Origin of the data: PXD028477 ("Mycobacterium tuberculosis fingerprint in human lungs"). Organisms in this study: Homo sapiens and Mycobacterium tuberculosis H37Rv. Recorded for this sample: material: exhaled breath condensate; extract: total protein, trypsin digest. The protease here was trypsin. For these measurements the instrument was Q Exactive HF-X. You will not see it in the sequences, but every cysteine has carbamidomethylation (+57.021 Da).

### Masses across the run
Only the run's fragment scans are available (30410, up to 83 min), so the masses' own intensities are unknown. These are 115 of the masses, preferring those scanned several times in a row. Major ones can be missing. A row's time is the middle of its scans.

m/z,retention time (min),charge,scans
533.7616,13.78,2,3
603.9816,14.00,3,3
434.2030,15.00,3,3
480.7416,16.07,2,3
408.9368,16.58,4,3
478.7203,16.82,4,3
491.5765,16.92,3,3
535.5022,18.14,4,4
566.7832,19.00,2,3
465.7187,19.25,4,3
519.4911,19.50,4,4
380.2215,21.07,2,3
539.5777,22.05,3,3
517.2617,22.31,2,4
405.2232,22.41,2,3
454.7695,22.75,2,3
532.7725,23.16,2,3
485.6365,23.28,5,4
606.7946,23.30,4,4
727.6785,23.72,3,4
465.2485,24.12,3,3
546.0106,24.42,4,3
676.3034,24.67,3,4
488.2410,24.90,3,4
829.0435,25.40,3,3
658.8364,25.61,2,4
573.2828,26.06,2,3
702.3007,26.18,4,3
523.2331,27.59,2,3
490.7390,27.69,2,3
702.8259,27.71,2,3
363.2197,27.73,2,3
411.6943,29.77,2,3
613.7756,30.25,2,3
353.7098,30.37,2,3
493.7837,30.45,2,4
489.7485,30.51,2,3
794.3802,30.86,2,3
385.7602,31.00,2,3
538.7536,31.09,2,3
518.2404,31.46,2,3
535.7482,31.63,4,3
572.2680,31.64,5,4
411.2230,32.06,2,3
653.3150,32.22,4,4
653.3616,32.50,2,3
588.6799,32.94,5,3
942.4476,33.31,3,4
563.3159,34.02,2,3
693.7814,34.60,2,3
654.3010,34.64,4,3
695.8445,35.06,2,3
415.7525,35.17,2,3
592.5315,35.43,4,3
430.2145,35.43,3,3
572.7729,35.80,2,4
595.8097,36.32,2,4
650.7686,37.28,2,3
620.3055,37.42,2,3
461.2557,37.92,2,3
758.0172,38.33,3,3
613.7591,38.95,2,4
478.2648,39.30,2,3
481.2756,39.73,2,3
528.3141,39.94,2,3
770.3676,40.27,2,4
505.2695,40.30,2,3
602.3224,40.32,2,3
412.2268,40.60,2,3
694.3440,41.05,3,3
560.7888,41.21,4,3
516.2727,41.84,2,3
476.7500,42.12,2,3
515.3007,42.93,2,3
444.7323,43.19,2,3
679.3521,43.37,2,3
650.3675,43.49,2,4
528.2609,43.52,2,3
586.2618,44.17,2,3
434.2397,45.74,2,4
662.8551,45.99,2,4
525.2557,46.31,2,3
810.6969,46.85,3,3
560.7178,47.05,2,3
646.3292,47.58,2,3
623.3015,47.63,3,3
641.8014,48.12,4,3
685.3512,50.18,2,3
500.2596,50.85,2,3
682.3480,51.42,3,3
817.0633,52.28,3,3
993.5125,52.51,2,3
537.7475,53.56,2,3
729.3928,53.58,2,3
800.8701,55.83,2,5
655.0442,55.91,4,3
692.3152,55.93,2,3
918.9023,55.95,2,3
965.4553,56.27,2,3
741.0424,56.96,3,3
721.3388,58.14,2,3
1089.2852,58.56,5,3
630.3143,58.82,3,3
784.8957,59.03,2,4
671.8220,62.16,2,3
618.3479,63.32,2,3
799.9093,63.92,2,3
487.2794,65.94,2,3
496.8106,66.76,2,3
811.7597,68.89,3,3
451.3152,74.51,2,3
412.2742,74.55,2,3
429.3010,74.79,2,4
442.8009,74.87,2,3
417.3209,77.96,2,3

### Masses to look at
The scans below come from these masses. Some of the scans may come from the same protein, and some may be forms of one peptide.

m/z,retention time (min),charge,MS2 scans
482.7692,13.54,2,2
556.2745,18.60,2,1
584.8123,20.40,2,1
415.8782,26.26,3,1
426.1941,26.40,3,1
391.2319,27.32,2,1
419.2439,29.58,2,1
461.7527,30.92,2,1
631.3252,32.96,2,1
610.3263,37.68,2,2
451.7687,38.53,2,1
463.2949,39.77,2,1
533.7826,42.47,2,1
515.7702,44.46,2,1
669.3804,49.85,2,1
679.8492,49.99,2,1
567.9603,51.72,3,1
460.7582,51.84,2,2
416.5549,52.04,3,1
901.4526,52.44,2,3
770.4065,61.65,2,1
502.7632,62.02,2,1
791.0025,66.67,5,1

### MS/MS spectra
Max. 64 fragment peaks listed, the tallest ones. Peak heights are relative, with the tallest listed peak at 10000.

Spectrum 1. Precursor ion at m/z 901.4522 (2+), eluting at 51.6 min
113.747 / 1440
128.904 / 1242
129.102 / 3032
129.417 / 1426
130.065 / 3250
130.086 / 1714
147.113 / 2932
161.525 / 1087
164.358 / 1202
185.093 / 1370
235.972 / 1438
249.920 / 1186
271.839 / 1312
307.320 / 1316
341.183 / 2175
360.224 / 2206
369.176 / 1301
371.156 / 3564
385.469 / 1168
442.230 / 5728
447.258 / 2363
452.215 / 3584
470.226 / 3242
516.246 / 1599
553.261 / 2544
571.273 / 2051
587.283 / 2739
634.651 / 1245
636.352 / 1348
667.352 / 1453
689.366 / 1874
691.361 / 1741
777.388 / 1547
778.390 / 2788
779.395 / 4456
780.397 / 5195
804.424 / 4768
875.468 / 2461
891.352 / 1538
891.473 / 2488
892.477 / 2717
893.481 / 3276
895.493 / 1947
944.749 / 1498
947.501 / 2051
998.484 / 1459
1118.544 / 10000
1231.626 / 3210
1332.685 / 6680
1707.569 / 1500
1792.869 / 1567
Ions assigned: 147.113 is y1, 360.224 is y4, 804.424 is y8, 875.468 is y9, 1118.544 is y12, 1231.626 is y13, 1332.685 is y14, 371.156 is b4, 470.226 is b5, 571.273 is b6, 998.484 is b11, 129.102 is y1-H2O, 130.086 is y1-NH3, 689.366 is y7-H2O, 452.215 is b5-H2O, 553.261 is b6-H2O, 442.230 is a5, 369.176 is internal-PDGV, 516.246 is internal-PFAEA, 587.283 is internal-PFAEAA
Top hit: TPDGVTIGDAAPFAEAAAK [high, 90%]
From: Arginine deiminase (arcA, P9WQ05)

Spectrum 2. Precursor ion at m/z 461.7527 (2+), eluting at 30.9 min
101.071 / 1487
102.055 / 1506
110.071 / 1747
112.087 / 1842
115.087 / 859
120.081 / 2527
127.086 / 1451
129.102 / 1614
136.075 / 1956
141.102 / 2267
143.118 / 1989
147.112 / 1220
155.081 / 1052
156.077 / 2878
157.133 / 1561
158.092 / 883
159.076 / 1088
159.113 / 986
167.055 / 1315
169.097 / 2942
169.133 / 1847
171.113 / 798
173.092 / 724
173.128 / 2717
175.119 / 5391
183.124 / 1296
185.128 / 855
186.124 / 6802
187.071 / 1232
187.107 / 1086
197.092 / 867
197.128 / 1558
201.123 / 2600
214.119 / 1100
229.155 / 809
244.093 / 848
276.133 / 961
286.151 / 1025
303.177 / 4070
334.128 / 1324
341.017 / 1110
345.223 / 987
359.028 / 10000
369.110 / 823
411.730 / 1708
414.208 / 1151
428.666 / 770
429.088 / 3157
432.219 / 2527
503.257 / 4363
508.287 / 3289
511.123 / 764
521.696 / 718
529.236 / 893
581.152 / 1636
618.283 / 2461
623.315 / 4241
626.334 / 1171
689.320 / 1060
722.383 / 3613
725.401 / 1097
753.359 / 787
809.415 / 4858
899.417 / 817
Ions assigned: 175.119 is y1, 345.223 is y3, 508.287 is y4, 623.315 is y5, 722.383 is y6, 809.415 is y7, 201.123 is b2, 158.092 is y1-NH3, 173.128 is a2, 112.087 is immonium R-NH3, 136.075 is immonium Y
Top hit: LSVDYAVR [very high, 99%]
From: Probable L,D-transpeptidase 3 (Rv1433, O06825)

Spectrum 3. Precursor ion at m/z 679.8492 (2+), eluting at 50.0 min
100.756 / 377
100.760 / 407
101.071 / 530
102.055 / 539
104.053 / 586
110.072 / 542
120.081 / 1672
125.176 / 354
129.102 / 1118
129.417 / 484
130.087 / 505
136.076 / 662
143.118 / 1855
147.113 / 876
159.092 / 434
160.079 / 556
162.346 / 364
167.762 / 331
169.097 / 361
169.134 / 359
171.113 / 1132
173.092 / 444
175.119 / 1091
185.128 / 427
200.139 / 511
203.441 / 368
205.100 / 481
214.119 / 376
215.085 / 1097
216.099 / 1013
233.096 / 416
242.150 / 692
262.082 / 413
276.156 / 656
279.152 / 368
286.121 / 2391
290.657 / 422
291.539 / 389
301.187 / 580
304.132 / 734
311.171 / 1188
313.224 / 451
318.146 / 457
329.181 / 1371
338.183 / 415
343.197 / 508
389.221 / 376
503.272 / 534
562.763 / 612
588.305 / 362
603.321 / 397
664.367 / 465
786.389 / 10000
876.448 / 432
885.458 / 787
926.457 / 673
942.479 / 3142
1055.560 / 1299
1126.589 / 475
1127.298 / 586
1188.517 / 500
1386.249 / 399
Ions assigned: 175.119 is y1, 503.272 is y4, 786.389 is y7, 885.458 is y8, 942.479 is y9, 1055.560 is y10, 233.096 is b2, 304.132 is b3, 215.085 is b2-H2O, 286.121 is b3-H2O, 205.100 is a2, 173.092 is internal-TA, 185.128 is internal-AL, 242.150 is internal-ALG, 311.171 is internal-GVPG, 343.197 is internal-TALG, 102.055 is immonium E, 104.053 is immonium M, 159.092 is immonium W
Top hit: MTALGVPGEAWAR [very high, 99%]
From: Phthiodiolone/phenolphthiodiolone dimycocerosates ketoreductase (Rv2951c, P9WIB7) (or a close relative)
Looks chimeric with: AVM[Oxidation]DDFAAFVEK, charge 2, m/z 679.82; its peaks: 147.113 is y1, 171.113 is b2, 276.156 is y2, 318.146 is b3, 664.367 is y6, 926.457 is y8, 1188.517 is y10

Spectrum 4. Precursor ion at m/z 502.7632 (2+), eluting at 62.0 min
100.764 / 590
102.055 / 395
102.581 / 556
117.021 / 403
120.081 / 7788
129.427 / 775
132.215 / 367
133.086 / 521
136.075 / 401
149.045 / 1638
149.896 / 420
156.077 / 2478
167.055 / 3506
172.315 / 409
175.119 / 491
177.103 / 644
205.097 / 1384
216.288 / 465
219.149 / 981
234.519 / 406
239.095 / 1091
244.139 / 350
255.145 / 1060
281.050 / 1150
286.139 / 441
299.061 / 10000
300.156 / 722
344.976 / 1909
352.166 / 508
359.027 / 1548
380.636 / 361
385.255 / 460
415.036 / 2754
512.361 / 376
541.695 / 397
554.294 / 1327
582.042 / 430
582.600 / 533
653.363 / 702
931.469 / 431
Ions assigned: 156.077 is y1, 255.145 is y2, 554.294 is y5, 653.363 is y6, 205.097 is b2, 352.166 is b3, 177.103 is a2, 286.139 is internal-VDA, 300.156 is internal-DAL, 120.081 is immonium F
Top hit: FGFVDALVH [very high, 99%]
From: Phthiodiolone/phenolphthiodiolone dimycocerosates ketoreductase (Rv2951c, P9WIB7) (or a close relative)

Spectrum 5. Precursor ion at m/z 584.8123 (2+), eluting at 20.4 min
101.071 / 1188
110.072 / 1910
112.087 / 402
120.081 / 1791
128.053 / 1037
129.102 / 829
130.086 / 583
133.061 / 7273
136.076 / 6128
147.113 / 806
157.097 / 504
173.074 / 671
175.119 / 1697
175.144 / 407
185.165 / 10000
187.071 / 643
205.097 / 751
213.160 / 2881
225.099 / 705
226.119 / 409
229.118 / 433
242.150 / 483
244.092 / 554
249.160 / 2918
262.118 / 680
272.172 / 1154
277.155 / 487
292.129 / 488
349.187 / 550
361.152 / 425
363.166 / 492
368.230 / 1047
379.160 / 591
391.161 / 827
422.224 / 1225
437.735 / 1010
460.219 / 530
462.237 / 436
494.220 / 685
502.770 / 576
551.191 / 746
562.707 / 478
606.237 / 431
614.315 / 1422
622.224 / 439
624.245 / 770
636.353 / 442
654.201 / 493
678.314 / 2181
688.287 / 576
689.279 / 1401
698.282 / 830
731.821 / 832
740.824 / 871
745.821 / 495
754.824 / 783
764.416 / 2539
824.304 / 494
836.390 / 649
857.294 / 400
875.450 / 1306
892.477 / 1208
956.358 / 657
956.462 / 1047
Ions assigned: 147.113 is y1, 422.224 is y4, 636.353 is y6, 764.416 is y8, 892.477 is y9, 277.155 is b2, 462.237 is b4, 129.102 is y1-H2O, 130.086 is y1-NH3, 875.450 is y9-NH3, 437.735 is y9-H2O²⁺, 249.160 is a2, 101.071 is immonium Q, 136.076 is immonium Y
Top hit: LYQGATISSTK [very high, 99%]
From: Uncharacterized protein Rv2629 (Rv2629, P9WL63)

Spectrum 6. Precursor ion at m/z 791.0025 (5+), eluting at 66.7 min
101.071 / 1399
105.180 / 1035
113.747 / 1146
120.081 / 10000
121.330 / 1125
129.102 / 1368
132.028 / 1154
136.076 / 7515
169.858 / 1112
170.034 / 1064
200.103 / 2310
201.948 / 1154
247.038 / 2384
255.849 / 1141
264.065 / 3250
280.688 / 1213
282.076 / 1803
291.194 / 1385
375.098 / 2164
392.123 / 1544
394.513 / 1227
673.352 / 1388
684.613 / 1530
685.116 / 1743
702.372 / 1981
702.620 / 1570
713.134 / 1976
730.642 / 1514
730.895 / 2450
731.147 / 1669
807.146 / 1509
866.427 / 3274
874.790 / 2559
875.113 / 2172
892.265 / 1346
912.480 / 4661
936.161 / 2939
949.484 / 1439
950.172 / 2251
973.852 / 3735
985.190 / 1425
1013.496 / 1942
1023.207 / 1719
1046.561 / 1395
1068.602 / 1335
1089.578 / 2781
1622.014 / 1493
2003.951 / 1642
Ions assigned: none
Top hit: none found

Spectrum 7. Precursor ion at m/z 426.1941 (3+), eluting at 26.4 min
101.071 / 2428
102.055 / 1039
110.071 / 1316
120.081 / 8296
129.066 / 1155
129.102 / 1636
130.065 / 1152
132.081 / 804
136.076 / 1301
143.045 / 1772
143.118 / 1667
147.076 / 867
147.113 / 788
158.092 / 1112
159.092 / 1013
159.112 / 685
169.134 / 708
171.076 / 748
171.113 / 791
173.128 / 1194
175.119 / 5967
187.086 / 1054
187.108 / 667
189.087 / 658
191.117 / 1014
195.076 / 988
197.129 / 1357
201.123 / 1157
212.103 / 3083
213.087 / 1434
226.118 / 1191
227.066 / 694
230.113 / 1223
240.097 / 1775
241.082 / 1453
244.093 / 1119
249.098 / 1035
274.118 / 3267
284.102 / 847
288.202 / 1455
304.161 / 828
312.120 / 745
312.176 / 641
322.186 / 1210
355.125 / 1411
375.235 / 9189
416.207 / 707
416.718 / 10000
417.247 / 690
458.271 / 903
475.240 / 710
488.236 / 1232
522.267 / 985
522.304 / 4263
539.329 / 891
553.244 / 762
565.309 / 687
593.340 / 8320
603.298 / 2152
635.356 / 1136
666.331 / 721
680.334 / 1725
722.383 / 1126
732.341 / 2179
Ions assigned: 175.119 is y1, 312.176 is y2, 475.240 is y3, 603.298 is y4, 732.341 is y5, 416.207 is y6²⁺, 488.236 is y8²⁺, 158.092 is y1-NH3, 284.102 is b2-H2O, 274.118 is a2, 101.071 is immonium Q, 102.055 is immonium E, 110.071 is immonium H, 136.076 is immonium Y, 159.092 is immonium W
Top hit: DWGSVEQYHR [very high, 99%]
From: Probable arabinosyltransferase A (embA, P9WNL9)
Looks chimeric with: QEAFSIR, charge 2, m/z 425.72; its peaks: 288.202 is y2, 375.235 is y3, 522.304 is y4, 593.340 is y5, 722.383 is y6

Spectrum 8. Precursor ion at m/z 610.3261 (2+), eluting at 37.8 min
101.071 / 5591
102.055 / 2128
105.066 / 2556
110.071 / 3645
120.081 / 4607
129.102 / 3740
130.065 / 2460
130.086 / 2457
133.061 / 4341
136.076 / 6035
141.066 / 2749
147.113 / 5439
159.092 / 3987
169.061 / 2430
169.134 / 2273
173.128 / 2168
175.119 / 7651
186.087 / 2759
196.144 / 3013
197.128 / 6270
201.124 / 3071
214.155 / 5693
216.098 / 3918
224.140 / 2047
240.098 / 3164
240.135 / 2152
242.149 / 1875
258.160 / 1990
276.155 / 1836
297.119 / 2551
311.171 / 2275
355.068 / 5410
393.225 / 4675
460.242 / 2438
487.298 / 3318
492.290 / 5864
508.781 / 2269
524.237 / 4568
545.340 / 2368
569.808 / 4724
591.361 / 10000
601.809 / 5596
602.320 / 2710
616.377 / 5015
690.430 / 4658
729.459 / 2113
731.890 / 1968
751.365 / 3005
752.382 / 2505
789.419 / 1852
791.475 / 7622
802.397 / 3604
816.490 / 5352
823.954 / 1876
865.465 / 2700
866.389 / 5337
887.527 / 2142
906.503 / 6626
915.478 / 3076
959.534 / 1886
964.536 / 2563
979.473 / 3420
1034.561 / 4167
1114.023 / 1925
Ions assigned: 175.119 is y1, 393.225 is y3, 492.290 is y4, 591.361 is y5, 690.430 is y6, 791.475 is y7, 906.503 is y8, 1034.561 is y9, 186.087 is b2, 508.781 is y9-H2O²⁺, 169.061 is b2-NH3, 297.119 is b3-NH3, 601.809 is parent-NH3²⁺, 101.071 is immonium Q, 120.081 is immonium F
Top hit: ANQDTVVVAFR [very high, 99%]
From: Probable arabinosyltransferase A (embA, P9WNL9)

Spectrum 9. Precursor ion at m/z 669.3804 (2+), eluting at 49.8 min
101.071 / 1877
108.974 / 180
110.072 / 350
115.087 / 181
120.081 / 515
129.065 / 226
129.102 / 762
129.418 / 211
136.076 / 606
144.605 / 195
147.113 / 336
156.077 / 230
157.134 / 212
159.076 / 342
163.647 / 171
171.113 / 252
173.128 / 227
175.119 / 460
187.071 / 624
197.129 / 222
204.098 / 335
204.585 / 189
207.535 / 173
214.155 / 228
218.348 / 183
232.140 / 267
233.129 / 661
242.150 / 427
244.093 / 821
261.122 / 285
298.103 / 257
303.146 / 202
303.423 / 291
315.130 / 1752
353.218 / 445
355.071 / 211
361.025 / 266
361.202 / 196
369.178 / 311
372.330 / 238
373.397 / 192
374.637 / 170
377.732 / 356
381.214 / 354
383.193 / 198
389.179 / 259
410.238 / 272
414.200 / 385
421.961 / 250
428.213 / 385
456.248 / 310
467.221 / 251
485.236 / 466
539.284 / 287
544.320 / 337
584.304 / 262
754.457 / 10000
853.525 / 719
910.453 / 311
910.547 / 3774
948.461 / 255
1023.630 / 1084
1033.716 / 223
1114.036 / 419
Ions assigned: 175.119 is y1, 232.140 is y2, 544.320 is y5, 754.457 is y7, 377.732 is y7²⁺, 853.525 is y8, 910.547 is y9, 1023.630 is y10, 187.071 is b2, 315.130 is b3, 428.213 is b4, 485.236 is b5, 584.304 is b6, 298.103 is b3-NH3, 467.221 is b5-H2O, 159.076 is a2, 171.113 is internal-LG, 197.129 is internal-VP, 214.155 is internal-QL-CO, 242.150 is internal-QL, 244.093 is internal-DQ, 410.238 is internal-PLAQ, 414.200 is internal-DQLG, 101.071 is immonium Q
Top hit: ADQLGVPLAQIGR [very high, 99%]
From: Conserved protein (Rv3850, P96227)

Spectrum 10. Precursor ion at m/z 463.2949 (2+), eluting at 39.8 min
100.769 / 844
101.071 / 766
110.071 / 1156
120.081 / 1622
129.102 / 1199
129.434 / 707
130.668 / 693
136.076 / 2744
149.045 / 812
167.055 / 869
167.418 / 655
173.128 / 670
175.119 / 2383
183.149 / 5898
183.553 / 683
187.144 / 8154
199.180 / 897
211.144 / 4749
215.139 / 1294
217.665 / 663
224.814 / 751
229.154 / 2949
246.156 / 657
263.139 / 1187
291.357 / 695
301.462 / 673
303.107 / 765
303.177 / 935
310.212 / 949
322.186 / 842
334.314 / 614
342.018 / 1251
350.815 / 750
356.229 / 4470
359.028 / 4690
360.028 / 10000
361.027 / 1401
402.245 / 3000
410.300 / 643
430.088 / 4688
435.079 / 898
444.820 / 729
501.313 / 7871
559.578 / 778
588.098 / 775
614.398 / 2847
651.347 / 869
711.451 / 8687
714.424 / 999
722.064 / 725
Ions assigned: 175.119 is y1, 303.177 is y3, 402.245 is y4, 501.313 is y5, 614.398 is y6, 711.451 is y7, 356.229 is y7²⁺, 215.139 is b2, 187.144 is a2, 310.212 is internal-PLV
Top hit: TLPLVVAGR [very high, 99%]
From: Sensor histidine kinase PdtaS (pdtaS, P9WGL5)

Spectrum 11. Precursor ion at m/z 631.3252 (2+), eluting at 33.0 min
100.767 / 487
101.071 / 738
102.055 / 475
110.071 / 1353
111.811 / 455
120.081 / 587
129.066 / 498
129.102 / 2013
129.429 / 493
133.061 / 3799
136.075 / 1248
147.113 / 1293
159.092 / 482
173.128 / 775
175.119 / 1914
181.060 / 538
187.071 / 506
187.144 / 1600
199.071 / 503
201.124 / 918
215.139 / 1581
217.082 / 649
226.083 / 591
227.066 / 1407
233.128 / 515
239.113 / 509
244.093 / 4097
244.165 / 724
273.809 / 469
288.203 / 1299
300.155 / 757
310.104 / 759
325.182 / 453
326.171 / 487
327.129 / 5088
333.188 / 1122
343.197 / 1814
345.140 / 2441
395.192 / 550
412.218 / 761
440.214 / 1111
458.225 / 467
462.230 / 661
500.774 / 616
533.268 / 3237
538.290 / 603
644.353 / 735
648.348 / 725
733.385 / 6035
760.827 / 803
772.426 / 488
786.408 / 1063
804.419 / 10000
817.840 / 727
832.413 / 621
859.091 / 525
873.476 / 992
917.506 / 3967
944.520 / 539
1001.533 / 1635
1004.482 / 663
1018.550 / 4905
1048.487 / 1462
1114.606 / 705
Ions assigned: 175.119 is y1, 333.188 is y3, 462.230 is y4, 533.268 is y5, 733.385 is y7, 804.419 is y8, 917.506 is y9, 1018.550 is y10, 244.093 is b2, 345.140 is b3, 458.225 is b4, 786.408 is y8-H2O, 1001.533 is y10-NH3, 500.774 is y10-H2O²⁺, 226.083 is b2-H2O, 227.066 is b2-NH3, 327.129 is b3-H2O, 440.214 is b4-H2O, 173.128 is internal-TV-CO, 187.144 is internal-TL-CO, 199.071 is internal-ES-H2O, 201.124 is internal-TV, 215.139 is internal-TL, 217.082 is internal-ES, 300.155 is internal-VAE, 343.197 is internal-QTL, 101.071 is immonium Q, 102.055 is immonium E
Top hit: DQTLATVAESAR [very high, 99%]
From: Probable arabinosyltransferase A (embA, P9WNL9)

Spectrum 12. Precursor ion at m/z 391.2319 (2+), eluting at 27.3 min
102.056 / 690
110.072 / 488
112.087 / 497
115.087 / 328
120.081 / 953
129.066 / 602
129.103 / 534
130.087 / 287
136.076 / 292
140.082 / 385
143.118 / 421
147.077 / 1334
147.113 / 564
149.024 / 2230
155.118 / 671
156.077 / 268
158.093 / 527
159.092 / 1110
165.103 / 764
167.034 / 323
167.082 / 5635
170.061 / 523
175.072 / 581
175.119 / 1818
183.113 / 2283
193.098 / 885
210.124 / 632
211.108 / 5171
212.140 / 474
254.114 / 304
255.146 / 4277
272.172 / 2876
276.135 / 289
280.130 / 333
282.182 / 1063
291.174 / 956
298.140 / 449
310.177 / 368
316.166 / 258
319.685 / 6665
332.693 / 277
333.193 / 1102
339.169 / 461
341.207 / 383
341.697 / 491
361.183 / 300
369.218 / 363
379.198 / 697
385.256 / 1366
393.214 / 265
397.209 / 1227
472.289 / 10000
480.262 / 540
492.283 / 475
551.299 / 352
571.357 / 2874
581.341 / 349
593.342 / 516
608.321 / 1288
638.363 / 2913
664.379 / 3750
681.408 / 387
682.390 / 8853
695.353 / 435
Ions assigned: 175.119 is y1, 272.172 is y2, 385.256 is y3, 472.289 is y4, 310.177 is b3, 397.209 is b4, 158.093 is y1-NH3, 255.146 is y2-NH3, 379.198 is b4-H2O, 492.283 is b5-H2O, 282.182 is a3, 112.087 is immonium R-NH3
Top hit: [Acetyl]-PGLSLPR [very low, 30%]; else [Acetyl]-PGLSIPR [very low, 30%]
Leucine and isoleucine cannot be told apart here.
From: Probable polyketide synthase Pks9 (pks9, O06586), if the peptide is right

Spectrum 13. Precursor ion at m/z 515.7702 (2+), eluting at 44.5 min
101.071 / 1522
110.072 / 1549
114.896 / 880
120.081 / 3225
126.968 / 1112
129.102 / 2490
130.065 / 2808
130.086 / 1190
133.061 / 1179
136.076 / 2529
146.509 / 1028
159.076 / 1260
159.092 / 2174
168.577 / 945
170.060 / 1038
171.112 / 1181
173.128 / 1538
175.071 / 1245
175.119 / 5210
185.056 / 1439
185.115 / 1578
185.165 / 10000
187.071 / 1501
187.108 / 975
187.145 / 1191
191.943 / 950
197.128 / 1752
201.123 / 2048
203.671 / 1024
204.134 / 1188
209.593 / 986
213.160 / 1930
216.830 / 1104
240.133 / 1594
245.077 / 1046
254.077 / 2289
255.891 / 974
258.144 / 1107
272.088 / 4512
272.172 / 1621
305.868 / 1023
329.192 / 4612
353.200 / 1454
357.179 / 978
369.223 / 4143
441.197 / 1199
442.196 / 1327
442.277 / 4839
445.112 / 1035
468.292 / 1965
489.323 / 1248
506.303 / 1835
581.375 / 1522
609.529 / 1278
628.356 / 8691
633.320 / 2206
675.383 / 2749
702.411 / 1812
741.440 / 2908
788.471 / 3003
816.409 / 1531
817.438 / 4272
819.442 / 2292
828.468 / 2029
Ions assigned: 175.119 is y1, 272.172 is y2, 329.192 is y3, 442.277 is y4, 628.356 is y5, 741.440 is y6, 828.468 is y7, 185.056 is b2-H2O, 272.088 is b3-H2O, 175.071 is a2, 159.092 is immonium W
Top hit: DSSIWIGPR [very high, 99%]
From: Arginine deiminase (arcA, P9WQ05)

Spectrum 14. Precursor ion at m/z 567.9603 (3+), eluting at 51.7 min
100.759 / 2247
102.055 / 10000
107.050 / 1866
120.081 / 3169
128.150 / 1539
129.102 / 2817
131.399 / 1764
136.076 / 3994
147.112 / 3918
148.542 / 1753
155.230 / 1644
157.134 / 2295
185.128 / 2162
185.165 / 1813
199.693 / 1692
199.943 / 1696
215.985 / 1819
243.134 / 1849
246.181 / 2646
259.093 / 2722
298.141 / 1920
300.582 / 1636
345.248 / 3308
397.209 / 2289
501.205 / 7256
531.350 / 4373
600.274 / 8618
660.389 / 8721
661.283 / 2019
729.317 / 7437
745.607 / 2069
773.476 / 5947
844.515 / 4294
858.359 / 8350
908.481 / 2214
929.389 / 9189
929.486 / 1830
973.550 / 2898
Ions assigned: 147.112 is y1, 246.181 is y2, 345.248 is y3, 531.350 is y5, 660.389 is y6, 773.476 is y7, 844.515 is y8, 973.550 is y9, 501.205 is b4, 600.274 is b5, 729.317 is b6, 858.359 is b7, 929.389 is b8, 129.102 is y1-H2O, 157.134 is internal-AL-CO, 185.128 is internal-AL, 243.134 is internal-LE, 259.093 is internal-EE, 102.055 is immonium E
Top hit: NRDDVEEALESVVVK [very high, 99%]
From: Phthiodiolone/phenolphthiodiolone dimycocerosates ketoreductase (Rv2951c, P9WIB7) (or a close relative)

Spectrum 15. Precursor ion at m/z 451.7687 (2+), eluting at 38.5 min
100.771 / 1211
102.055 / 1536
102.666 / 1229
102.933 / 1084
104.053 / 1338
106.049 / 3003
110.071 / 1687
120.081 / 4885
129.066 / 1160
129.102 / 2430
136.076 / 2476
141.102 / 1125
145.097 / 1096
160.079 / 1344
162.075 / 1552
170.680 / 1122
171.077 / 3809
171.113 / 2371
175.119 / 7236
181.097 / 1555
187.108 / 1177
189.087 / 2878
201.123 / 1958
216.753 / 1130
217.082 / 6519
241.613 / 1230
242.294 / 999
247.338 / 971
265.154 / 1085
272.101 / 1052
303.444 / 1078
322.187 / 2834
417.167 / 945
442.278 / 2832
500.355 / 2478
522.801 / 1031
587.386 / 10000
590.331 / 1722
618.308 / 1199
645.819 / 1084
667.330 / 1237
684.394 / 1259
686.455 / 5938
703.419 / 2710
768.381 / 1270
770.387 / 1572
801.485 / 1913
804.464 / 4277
Ions assigned: 175.119 is y1, 500.355 is y4, 587.386 is y5, 686.455 is y6, 801.485 is y7, 217.082 is b2, 189.087 is a2
Top hit: TDVSLVLR [very high, 99%]
From: Arginine deiminase (arcA, P9WQ05)

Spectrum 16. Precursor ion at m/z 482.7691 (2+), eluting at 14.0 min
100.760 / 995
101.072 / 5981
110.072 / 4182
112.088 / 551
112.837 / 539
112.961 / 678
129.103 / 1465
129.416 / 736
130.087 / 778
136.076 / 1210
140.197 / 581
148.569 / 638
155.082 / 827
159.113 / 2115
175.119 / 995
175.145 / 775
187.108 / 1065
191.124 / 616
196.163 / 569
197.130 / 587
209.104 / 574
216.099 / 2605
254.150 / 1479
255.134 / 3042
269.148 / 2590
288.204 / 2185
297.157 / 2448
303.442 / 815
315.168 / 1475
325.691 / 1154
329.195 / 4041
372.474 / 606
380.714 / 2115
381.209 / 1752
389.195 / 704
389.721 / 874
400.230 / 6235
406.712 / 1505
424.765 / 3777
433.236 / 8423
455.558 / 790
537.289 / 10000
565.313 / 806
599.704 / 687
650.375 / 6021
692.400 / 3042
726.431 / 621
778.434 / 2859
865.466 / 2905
Ions assigned: 175.119 is y1, 329.195 is y3, 400.230 is y4, 537.289 is y5, 269.148 is y5²⁺, 650.375 is y6, 325.691 is y6²⁺, 778.434 is y7, 389.721 is y7²⁺, 865.466 is y8, 433.236 is y8²⁺, 187.108 is b2, 315.168 is b3, 565.313 is b5, 381.209 is y7-NH3²⁺, 297.157 is b3-H2O, 159.113 is a2, 155.082 is internal-GP, 209.104 is internal-HA, 216.099 is internal-SQ, 101.072 is immonium Q, 110.072 is immonium H, 112.088 is immonium R-NH3
Top hit: VSQLHAGPR [very high, 99%]
From: Uncharacterized protein Rv2629 (Rv2629, P9WL63)

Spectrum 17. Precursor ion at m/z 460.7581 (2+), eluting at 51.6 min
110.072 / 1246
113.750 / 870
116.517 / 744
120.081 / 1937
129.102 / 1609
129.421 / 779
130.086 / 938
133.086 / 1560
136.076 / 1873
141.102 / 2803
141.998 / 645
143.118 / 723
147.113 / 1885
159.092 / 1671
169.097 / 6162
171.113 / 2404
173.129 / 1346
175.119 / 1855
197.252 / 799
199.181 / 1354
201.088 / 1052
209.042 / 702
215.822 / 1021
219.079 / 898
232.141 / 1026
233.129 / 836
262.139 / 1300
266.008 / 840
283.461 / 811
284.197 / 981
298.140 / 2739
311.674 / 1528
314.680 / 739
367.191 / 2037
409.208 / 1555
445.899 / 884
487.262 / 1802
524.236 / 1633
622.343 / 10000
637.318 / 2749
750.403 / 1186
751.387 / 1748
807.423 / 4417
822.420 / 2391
Ions assigned: 147.113 is y1, 262.139 is y2, 409.208 is y3, 524.236 is y4, 637.318 is y5, 750.403 is y6, 807.423 is y7, 171.113 is b2, 284.197 is b3, 129.102 is y1-H2O, 130.086 is y1-NH3, 367.191 is y6-NH3²⁺, 143.118 is a2, 120.081 is immonium F
Top hit: LGLIDFDK [very high, 99%]
From: Large ribosomal subunit protein bL32 (rpmF, P9WH99)

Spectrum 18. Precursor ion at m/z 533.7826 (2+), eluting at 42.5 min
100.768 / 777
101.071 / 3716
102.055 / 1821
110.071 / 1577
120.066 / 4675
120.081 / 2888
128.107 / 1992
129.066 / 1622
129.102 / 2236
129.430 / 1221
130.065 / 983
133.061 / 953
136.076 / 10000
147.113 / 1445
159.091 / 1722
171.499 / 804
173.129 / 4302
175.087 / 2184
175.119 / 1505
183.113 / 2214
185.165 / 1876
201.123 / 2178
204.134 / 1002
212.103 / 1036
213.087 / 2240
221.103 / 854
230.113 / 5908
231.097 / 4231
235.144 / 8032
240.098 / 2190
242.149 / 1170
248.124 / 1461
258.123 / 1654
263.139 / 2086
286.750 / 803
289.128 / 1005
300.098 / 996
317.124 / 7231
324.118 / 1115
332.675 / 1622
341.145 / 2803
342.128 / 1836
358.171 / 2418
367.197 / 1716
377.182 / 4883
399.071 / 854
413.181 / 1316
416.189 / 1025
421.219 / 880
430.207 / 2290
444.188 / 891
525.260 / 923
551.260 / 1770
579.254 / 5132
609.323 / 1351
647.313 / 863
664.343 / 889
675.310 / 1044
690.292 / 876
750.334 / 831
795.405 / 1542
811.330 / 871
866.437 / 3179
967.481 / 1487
Ions assigned: 147.113 is y1, 204.134 is y2, 367.197 is y3, 609.323 is y5, 795.405 is y6, 866.437 is y7, 967.481 is y8, 201.123 is b2, 129.102 is y1-H2O, 183.113 is b2-H2O, 173.129 is a2, 102.055 is immonium E, 136.076 is immonium Y, 159.091 is immonium W
Top hit: VTAWELYGK [very high, 99%]
From: Uncharacterized protein (Rv3142c, P95184)

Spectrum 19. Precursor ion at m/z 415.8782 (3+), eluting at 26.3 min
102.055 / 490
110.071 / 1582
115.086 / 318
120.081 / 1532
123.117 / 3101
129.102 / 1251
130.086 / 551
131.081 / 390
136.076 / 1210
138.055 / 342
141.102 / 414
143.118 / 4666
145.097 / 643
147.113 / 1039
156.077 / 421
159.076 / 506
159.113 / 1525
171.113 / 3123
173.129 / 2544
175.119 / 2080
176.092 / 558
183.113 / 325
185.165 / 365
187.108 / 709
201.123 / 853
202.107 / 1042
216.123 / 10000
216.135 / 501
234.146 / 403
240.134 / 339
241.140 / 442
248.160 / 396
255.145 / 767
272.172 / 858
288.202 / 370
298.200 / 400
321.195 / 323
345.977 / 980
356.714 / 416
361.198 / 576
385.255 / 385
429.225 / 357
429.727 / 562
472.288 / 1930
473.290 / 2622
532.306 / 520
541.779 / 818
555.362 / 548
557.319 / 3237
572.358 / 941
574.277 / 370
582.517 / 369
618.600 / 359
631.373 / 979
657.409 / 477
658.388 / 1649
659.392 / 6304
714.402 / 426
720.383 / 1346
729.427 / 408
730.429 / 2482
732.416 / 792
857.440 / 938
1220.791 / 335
Ions assigned: 175.119 is y1, 361.198 is y2, 557.319 is y4, 720.383 is y5, 857.440 is y6, 429.225 is y6²⁺, 171.113 is b2, 143.118 is a2, 110.071 is immonium H, 136.076 is immonium Y
Top hit: VAAM[Oxidation]HYPVWR [very high, 99%]
From: Probable N-acetyltransferase Rv2775 (Rv2775, O33317)

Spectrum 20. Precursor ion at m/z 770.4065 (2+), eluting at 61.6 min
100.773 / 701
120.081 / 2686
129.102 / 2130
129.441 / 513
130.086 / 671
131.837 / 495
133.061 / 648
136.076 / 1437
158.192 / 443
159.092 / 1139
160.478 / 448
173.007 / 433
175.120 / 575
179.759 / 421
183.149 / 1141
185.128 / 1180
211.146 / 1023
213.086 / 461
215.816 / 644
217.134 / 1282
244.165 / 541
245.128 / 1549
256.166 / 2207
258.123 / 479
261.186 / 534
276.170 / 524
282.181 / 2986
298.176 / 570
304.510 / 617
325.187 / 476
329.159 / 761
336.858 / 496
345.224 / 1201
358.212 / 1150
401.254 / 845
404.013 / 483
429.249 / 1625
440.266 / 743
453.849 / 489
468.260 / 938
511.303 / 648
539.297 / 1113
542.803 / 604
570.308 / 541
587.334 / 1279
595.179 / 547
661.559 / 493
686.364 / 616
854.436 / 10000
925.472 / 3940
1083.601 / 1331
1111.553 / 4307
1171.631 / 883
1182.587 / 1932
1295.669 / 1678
Ions assigned: 175.120 is y1, 345.224 is y3, 854.436 is y8, 925.472 is y9, 1111.553 is y10, 1182.587 is y11, 1295.669 is y12, 245.128 is b2, 358.212 is b3, 429.249 is b4, 686.364 is b6, 217.134 is a2, 401.254 is a4, 183.149 is internal-PL-CO, 185.128 is internal-LA, 211.146 is internal-PL, 258.123 is internal-AW, 282.181 is internal-PLA, 329.159 is internal-AWA, 468.260 is internal-PLAW, 539.297 is internal-PLAWA, 120.081 is immonium F, 159.092 is immonium W
Top hit: FPLAWAPPEADVAR [high, 90%]
From: Probable arabinosyltransferase A (embA, P9WNL9)

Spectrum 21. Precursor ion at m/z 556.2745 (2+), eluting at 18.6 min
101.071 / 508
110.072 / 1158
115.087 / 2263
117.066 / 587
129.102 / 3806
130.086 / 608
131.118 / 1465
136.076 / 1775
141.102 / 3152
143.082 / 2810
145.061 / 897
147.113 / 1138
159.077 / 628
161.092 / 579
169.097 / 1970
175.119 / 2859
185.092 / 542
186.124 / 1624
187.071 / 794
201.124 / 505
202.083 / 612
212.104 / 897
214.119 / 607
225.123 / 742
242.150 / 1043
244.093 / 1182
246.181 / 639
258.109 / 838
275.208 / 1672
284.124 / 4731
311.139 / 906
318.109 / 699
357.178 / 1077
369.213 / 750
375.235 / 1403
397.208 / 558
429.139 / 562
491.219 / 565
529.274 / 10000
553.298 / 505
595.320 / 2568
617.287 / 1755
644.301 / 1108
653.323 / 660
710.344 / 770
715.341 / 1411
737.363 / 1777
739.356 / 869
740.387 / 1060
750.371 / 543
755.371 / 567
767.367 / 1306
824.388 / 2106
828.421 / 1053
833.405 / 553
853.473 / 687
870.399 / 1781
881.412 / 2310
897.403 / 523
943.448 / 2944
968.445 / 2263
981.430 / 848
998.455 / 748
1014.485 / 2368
Ions assigned: 175.119 is y1, 529.274 is y4, 644.301 is y5, 715.341 is y6, 828.421 is y7, 943.448 is y8, 1014.485 is y9, 169.097 is b2, 284.124 is b3, 397.208 is b4, 141.102 is a2, 369.213 is a4, 101.071 is immonium Q
Top hit: PADLADPQER [very high, 99%]
From: Probable short-chain type dehydrogenase/reductase (Rv2509, I6Y9I3)

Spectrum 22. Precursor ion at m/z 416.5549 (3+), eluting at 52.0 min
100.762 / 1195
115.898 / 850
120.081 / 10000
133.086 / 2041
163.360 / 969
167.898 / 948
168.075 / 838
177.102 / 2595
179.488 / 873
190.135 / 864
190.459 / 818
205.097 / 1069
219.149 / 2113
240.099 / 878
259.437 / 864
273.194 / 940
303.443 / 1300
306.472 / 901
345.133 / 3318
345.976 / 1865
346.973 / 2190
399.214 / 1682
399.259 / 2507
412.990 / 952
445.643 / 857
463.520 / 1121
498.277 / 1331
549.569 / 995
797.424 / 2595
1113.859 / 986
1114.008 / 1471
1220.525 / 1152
Against scan 4, this peptide measures about 243.13 Da heavier. Shared peaks include that scan's b2. Moved by the same mass: scan 4's y1 to 399.214 (y3 here), y2 to 498.277 (y4 here), y5 to 797.424 (y7 here).
Ions assigned: 399.214 is y3, 498.277 is y4, 797.424 is y7, 205.097 is b2, 177.102 is a2, 120.081 is immonium F
Top hit: FGFVDALVHSR [moderate, 75%]
From: Phthiodiolone/phenolphthiodiolone dimycocerosates ketoreductase (Rv2951c, P9WIB7) (or a close relative), if the peptide is right

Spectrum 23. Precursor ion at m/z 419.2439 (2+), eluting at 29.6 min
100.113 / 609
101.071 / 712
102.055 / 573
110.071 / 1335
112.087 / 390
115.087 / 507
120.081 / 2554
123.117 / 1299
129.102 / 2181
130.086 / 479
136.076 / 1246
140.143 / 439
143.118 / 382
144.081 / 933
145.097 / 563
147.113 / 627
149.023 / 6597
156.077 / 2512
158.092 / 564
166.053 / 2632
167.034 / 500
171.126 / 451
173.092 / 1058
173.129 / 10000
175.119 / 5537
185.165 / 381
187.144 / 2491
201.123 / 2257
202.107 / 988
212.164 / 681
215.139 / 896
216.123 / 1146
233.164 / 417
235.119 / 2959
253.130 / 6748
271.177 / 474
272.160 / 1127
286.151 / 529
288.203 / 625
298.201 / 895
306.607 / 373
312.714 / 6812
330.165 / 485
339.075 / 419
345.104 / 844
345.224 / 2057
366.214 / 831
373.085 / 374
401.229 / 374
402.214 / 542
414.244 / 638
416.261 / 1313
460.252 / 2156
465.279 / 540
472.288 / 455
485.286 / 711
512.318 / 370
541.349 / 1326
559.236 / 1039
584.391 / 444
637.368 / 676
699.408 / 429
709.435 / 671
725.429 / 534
Ions assigned: 156.077 is y1, 253.130 is y2, 366.214 is y3, 465.279 is y4, 637.368 is y6, 201.123 is b2, 235.119 is y2-H2O, 173.129 is a2, 272.160 is internal-VTA, 110.071 is immonium H
Top hit: TVTAVLPH [very high, 99%]
From: Phthiodiolone/phenolphthiodiolone dimycocerosates ketoreductase (Rv2951c, P9WIB7) (or a close relative)

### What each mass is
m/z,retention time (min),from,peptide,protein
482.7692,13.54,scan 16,VSQLHAGPR,Rv2629
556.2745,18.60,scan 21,PADLADPQER,Probable short-chain type dehydrogenase/reductase (I6Y9I3)
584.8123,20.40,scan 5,LYQGATISSTK,Rv2629
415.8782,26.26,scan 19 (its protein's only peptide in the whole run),VAAM[Oxidation]HYPVWR,Rv2775 (rests on one peptide)
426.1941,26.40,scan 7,DWGSVEQYHR,embA
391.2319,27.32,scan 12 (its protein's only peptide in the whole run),[Acetyl]-PGLSLPR (only a guess),"pks9, if the peptide is right (rests on one peptide)"
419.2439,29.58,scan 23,TVTAVLPH,Rv2951c (or a close relative)
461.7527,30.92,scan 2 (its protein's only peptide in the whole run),LSVDYAVR,Rv1433 (rests on one peptide)
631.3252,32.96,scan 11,DQTLATVAESAR,embA
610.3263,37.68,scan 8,ANQDTVVVAFR,embA
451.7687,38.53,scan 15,TDVSLVLR,arcA
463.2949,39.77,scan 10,TLPLVVAGR,pdtaS
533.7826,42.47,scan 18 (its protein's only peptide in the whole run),VTAWELYGK,Uncharacterized protein (P95184) (rests on one peptide)
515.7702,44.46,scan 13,DSSIWIGPR,arcA
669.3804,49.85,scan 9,ADQLGVPLAQIGR,Conserved protein (P96227)
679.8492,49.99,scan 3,MTALGVPGEAWAR,Rv2951c (or a close relative)
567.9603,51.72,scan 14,NRDDVEEALESVVVK,Rv2951c (or a close relative)
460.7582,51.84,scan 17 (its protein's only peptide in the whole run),LGLIDFDK,rpmF (rests on one peptide)
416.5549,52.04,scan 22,FGFVDALVHSR (uncertain),"Rv2951c (or a close relative), if the peptide is right"
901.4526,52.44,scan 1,TPDGVTIGDAAPFAEAAAK,arcA
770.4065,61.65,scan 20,FPLAWAPPEADVAR,embA
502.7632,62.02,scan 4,FGFVDALVH,Rv2951c (or a close relative)
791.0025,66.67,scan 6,unknown,-

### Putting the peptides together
- Scans 1, 13 and 15: 3 peptides of Arginine deiminase (arcA, P9WQ05). These scans cover residues 136-143, 163-171 and 299-317 of its 402 residues.
- Scans 3, 4, 14 and 23: 4 peptides of Phthiodiolone/phenolphthiodiolone dimycocerosates ketoreductase (Rv2951c, P9WIB7). These scans cover residues 6-14, 256-283 and 364-371 of its 381 residues. Each could also come from a close relative. Scan 22 may belong here too.
- Scans 5 and 16: 2 peptides of Uncharacterized protein Rv2629 (Rv2629, P9WL63). These scans cover residues 133-143 and 220-228 of its 374 residues.
- Scans 7, 8, 11 and 20: 4 peptides of Probable arabinosyltransferase A (embA, P9WNL9). These scans cover residues 109-119, 473-484, 927-940 and 1053-1062 of its 1094 residues.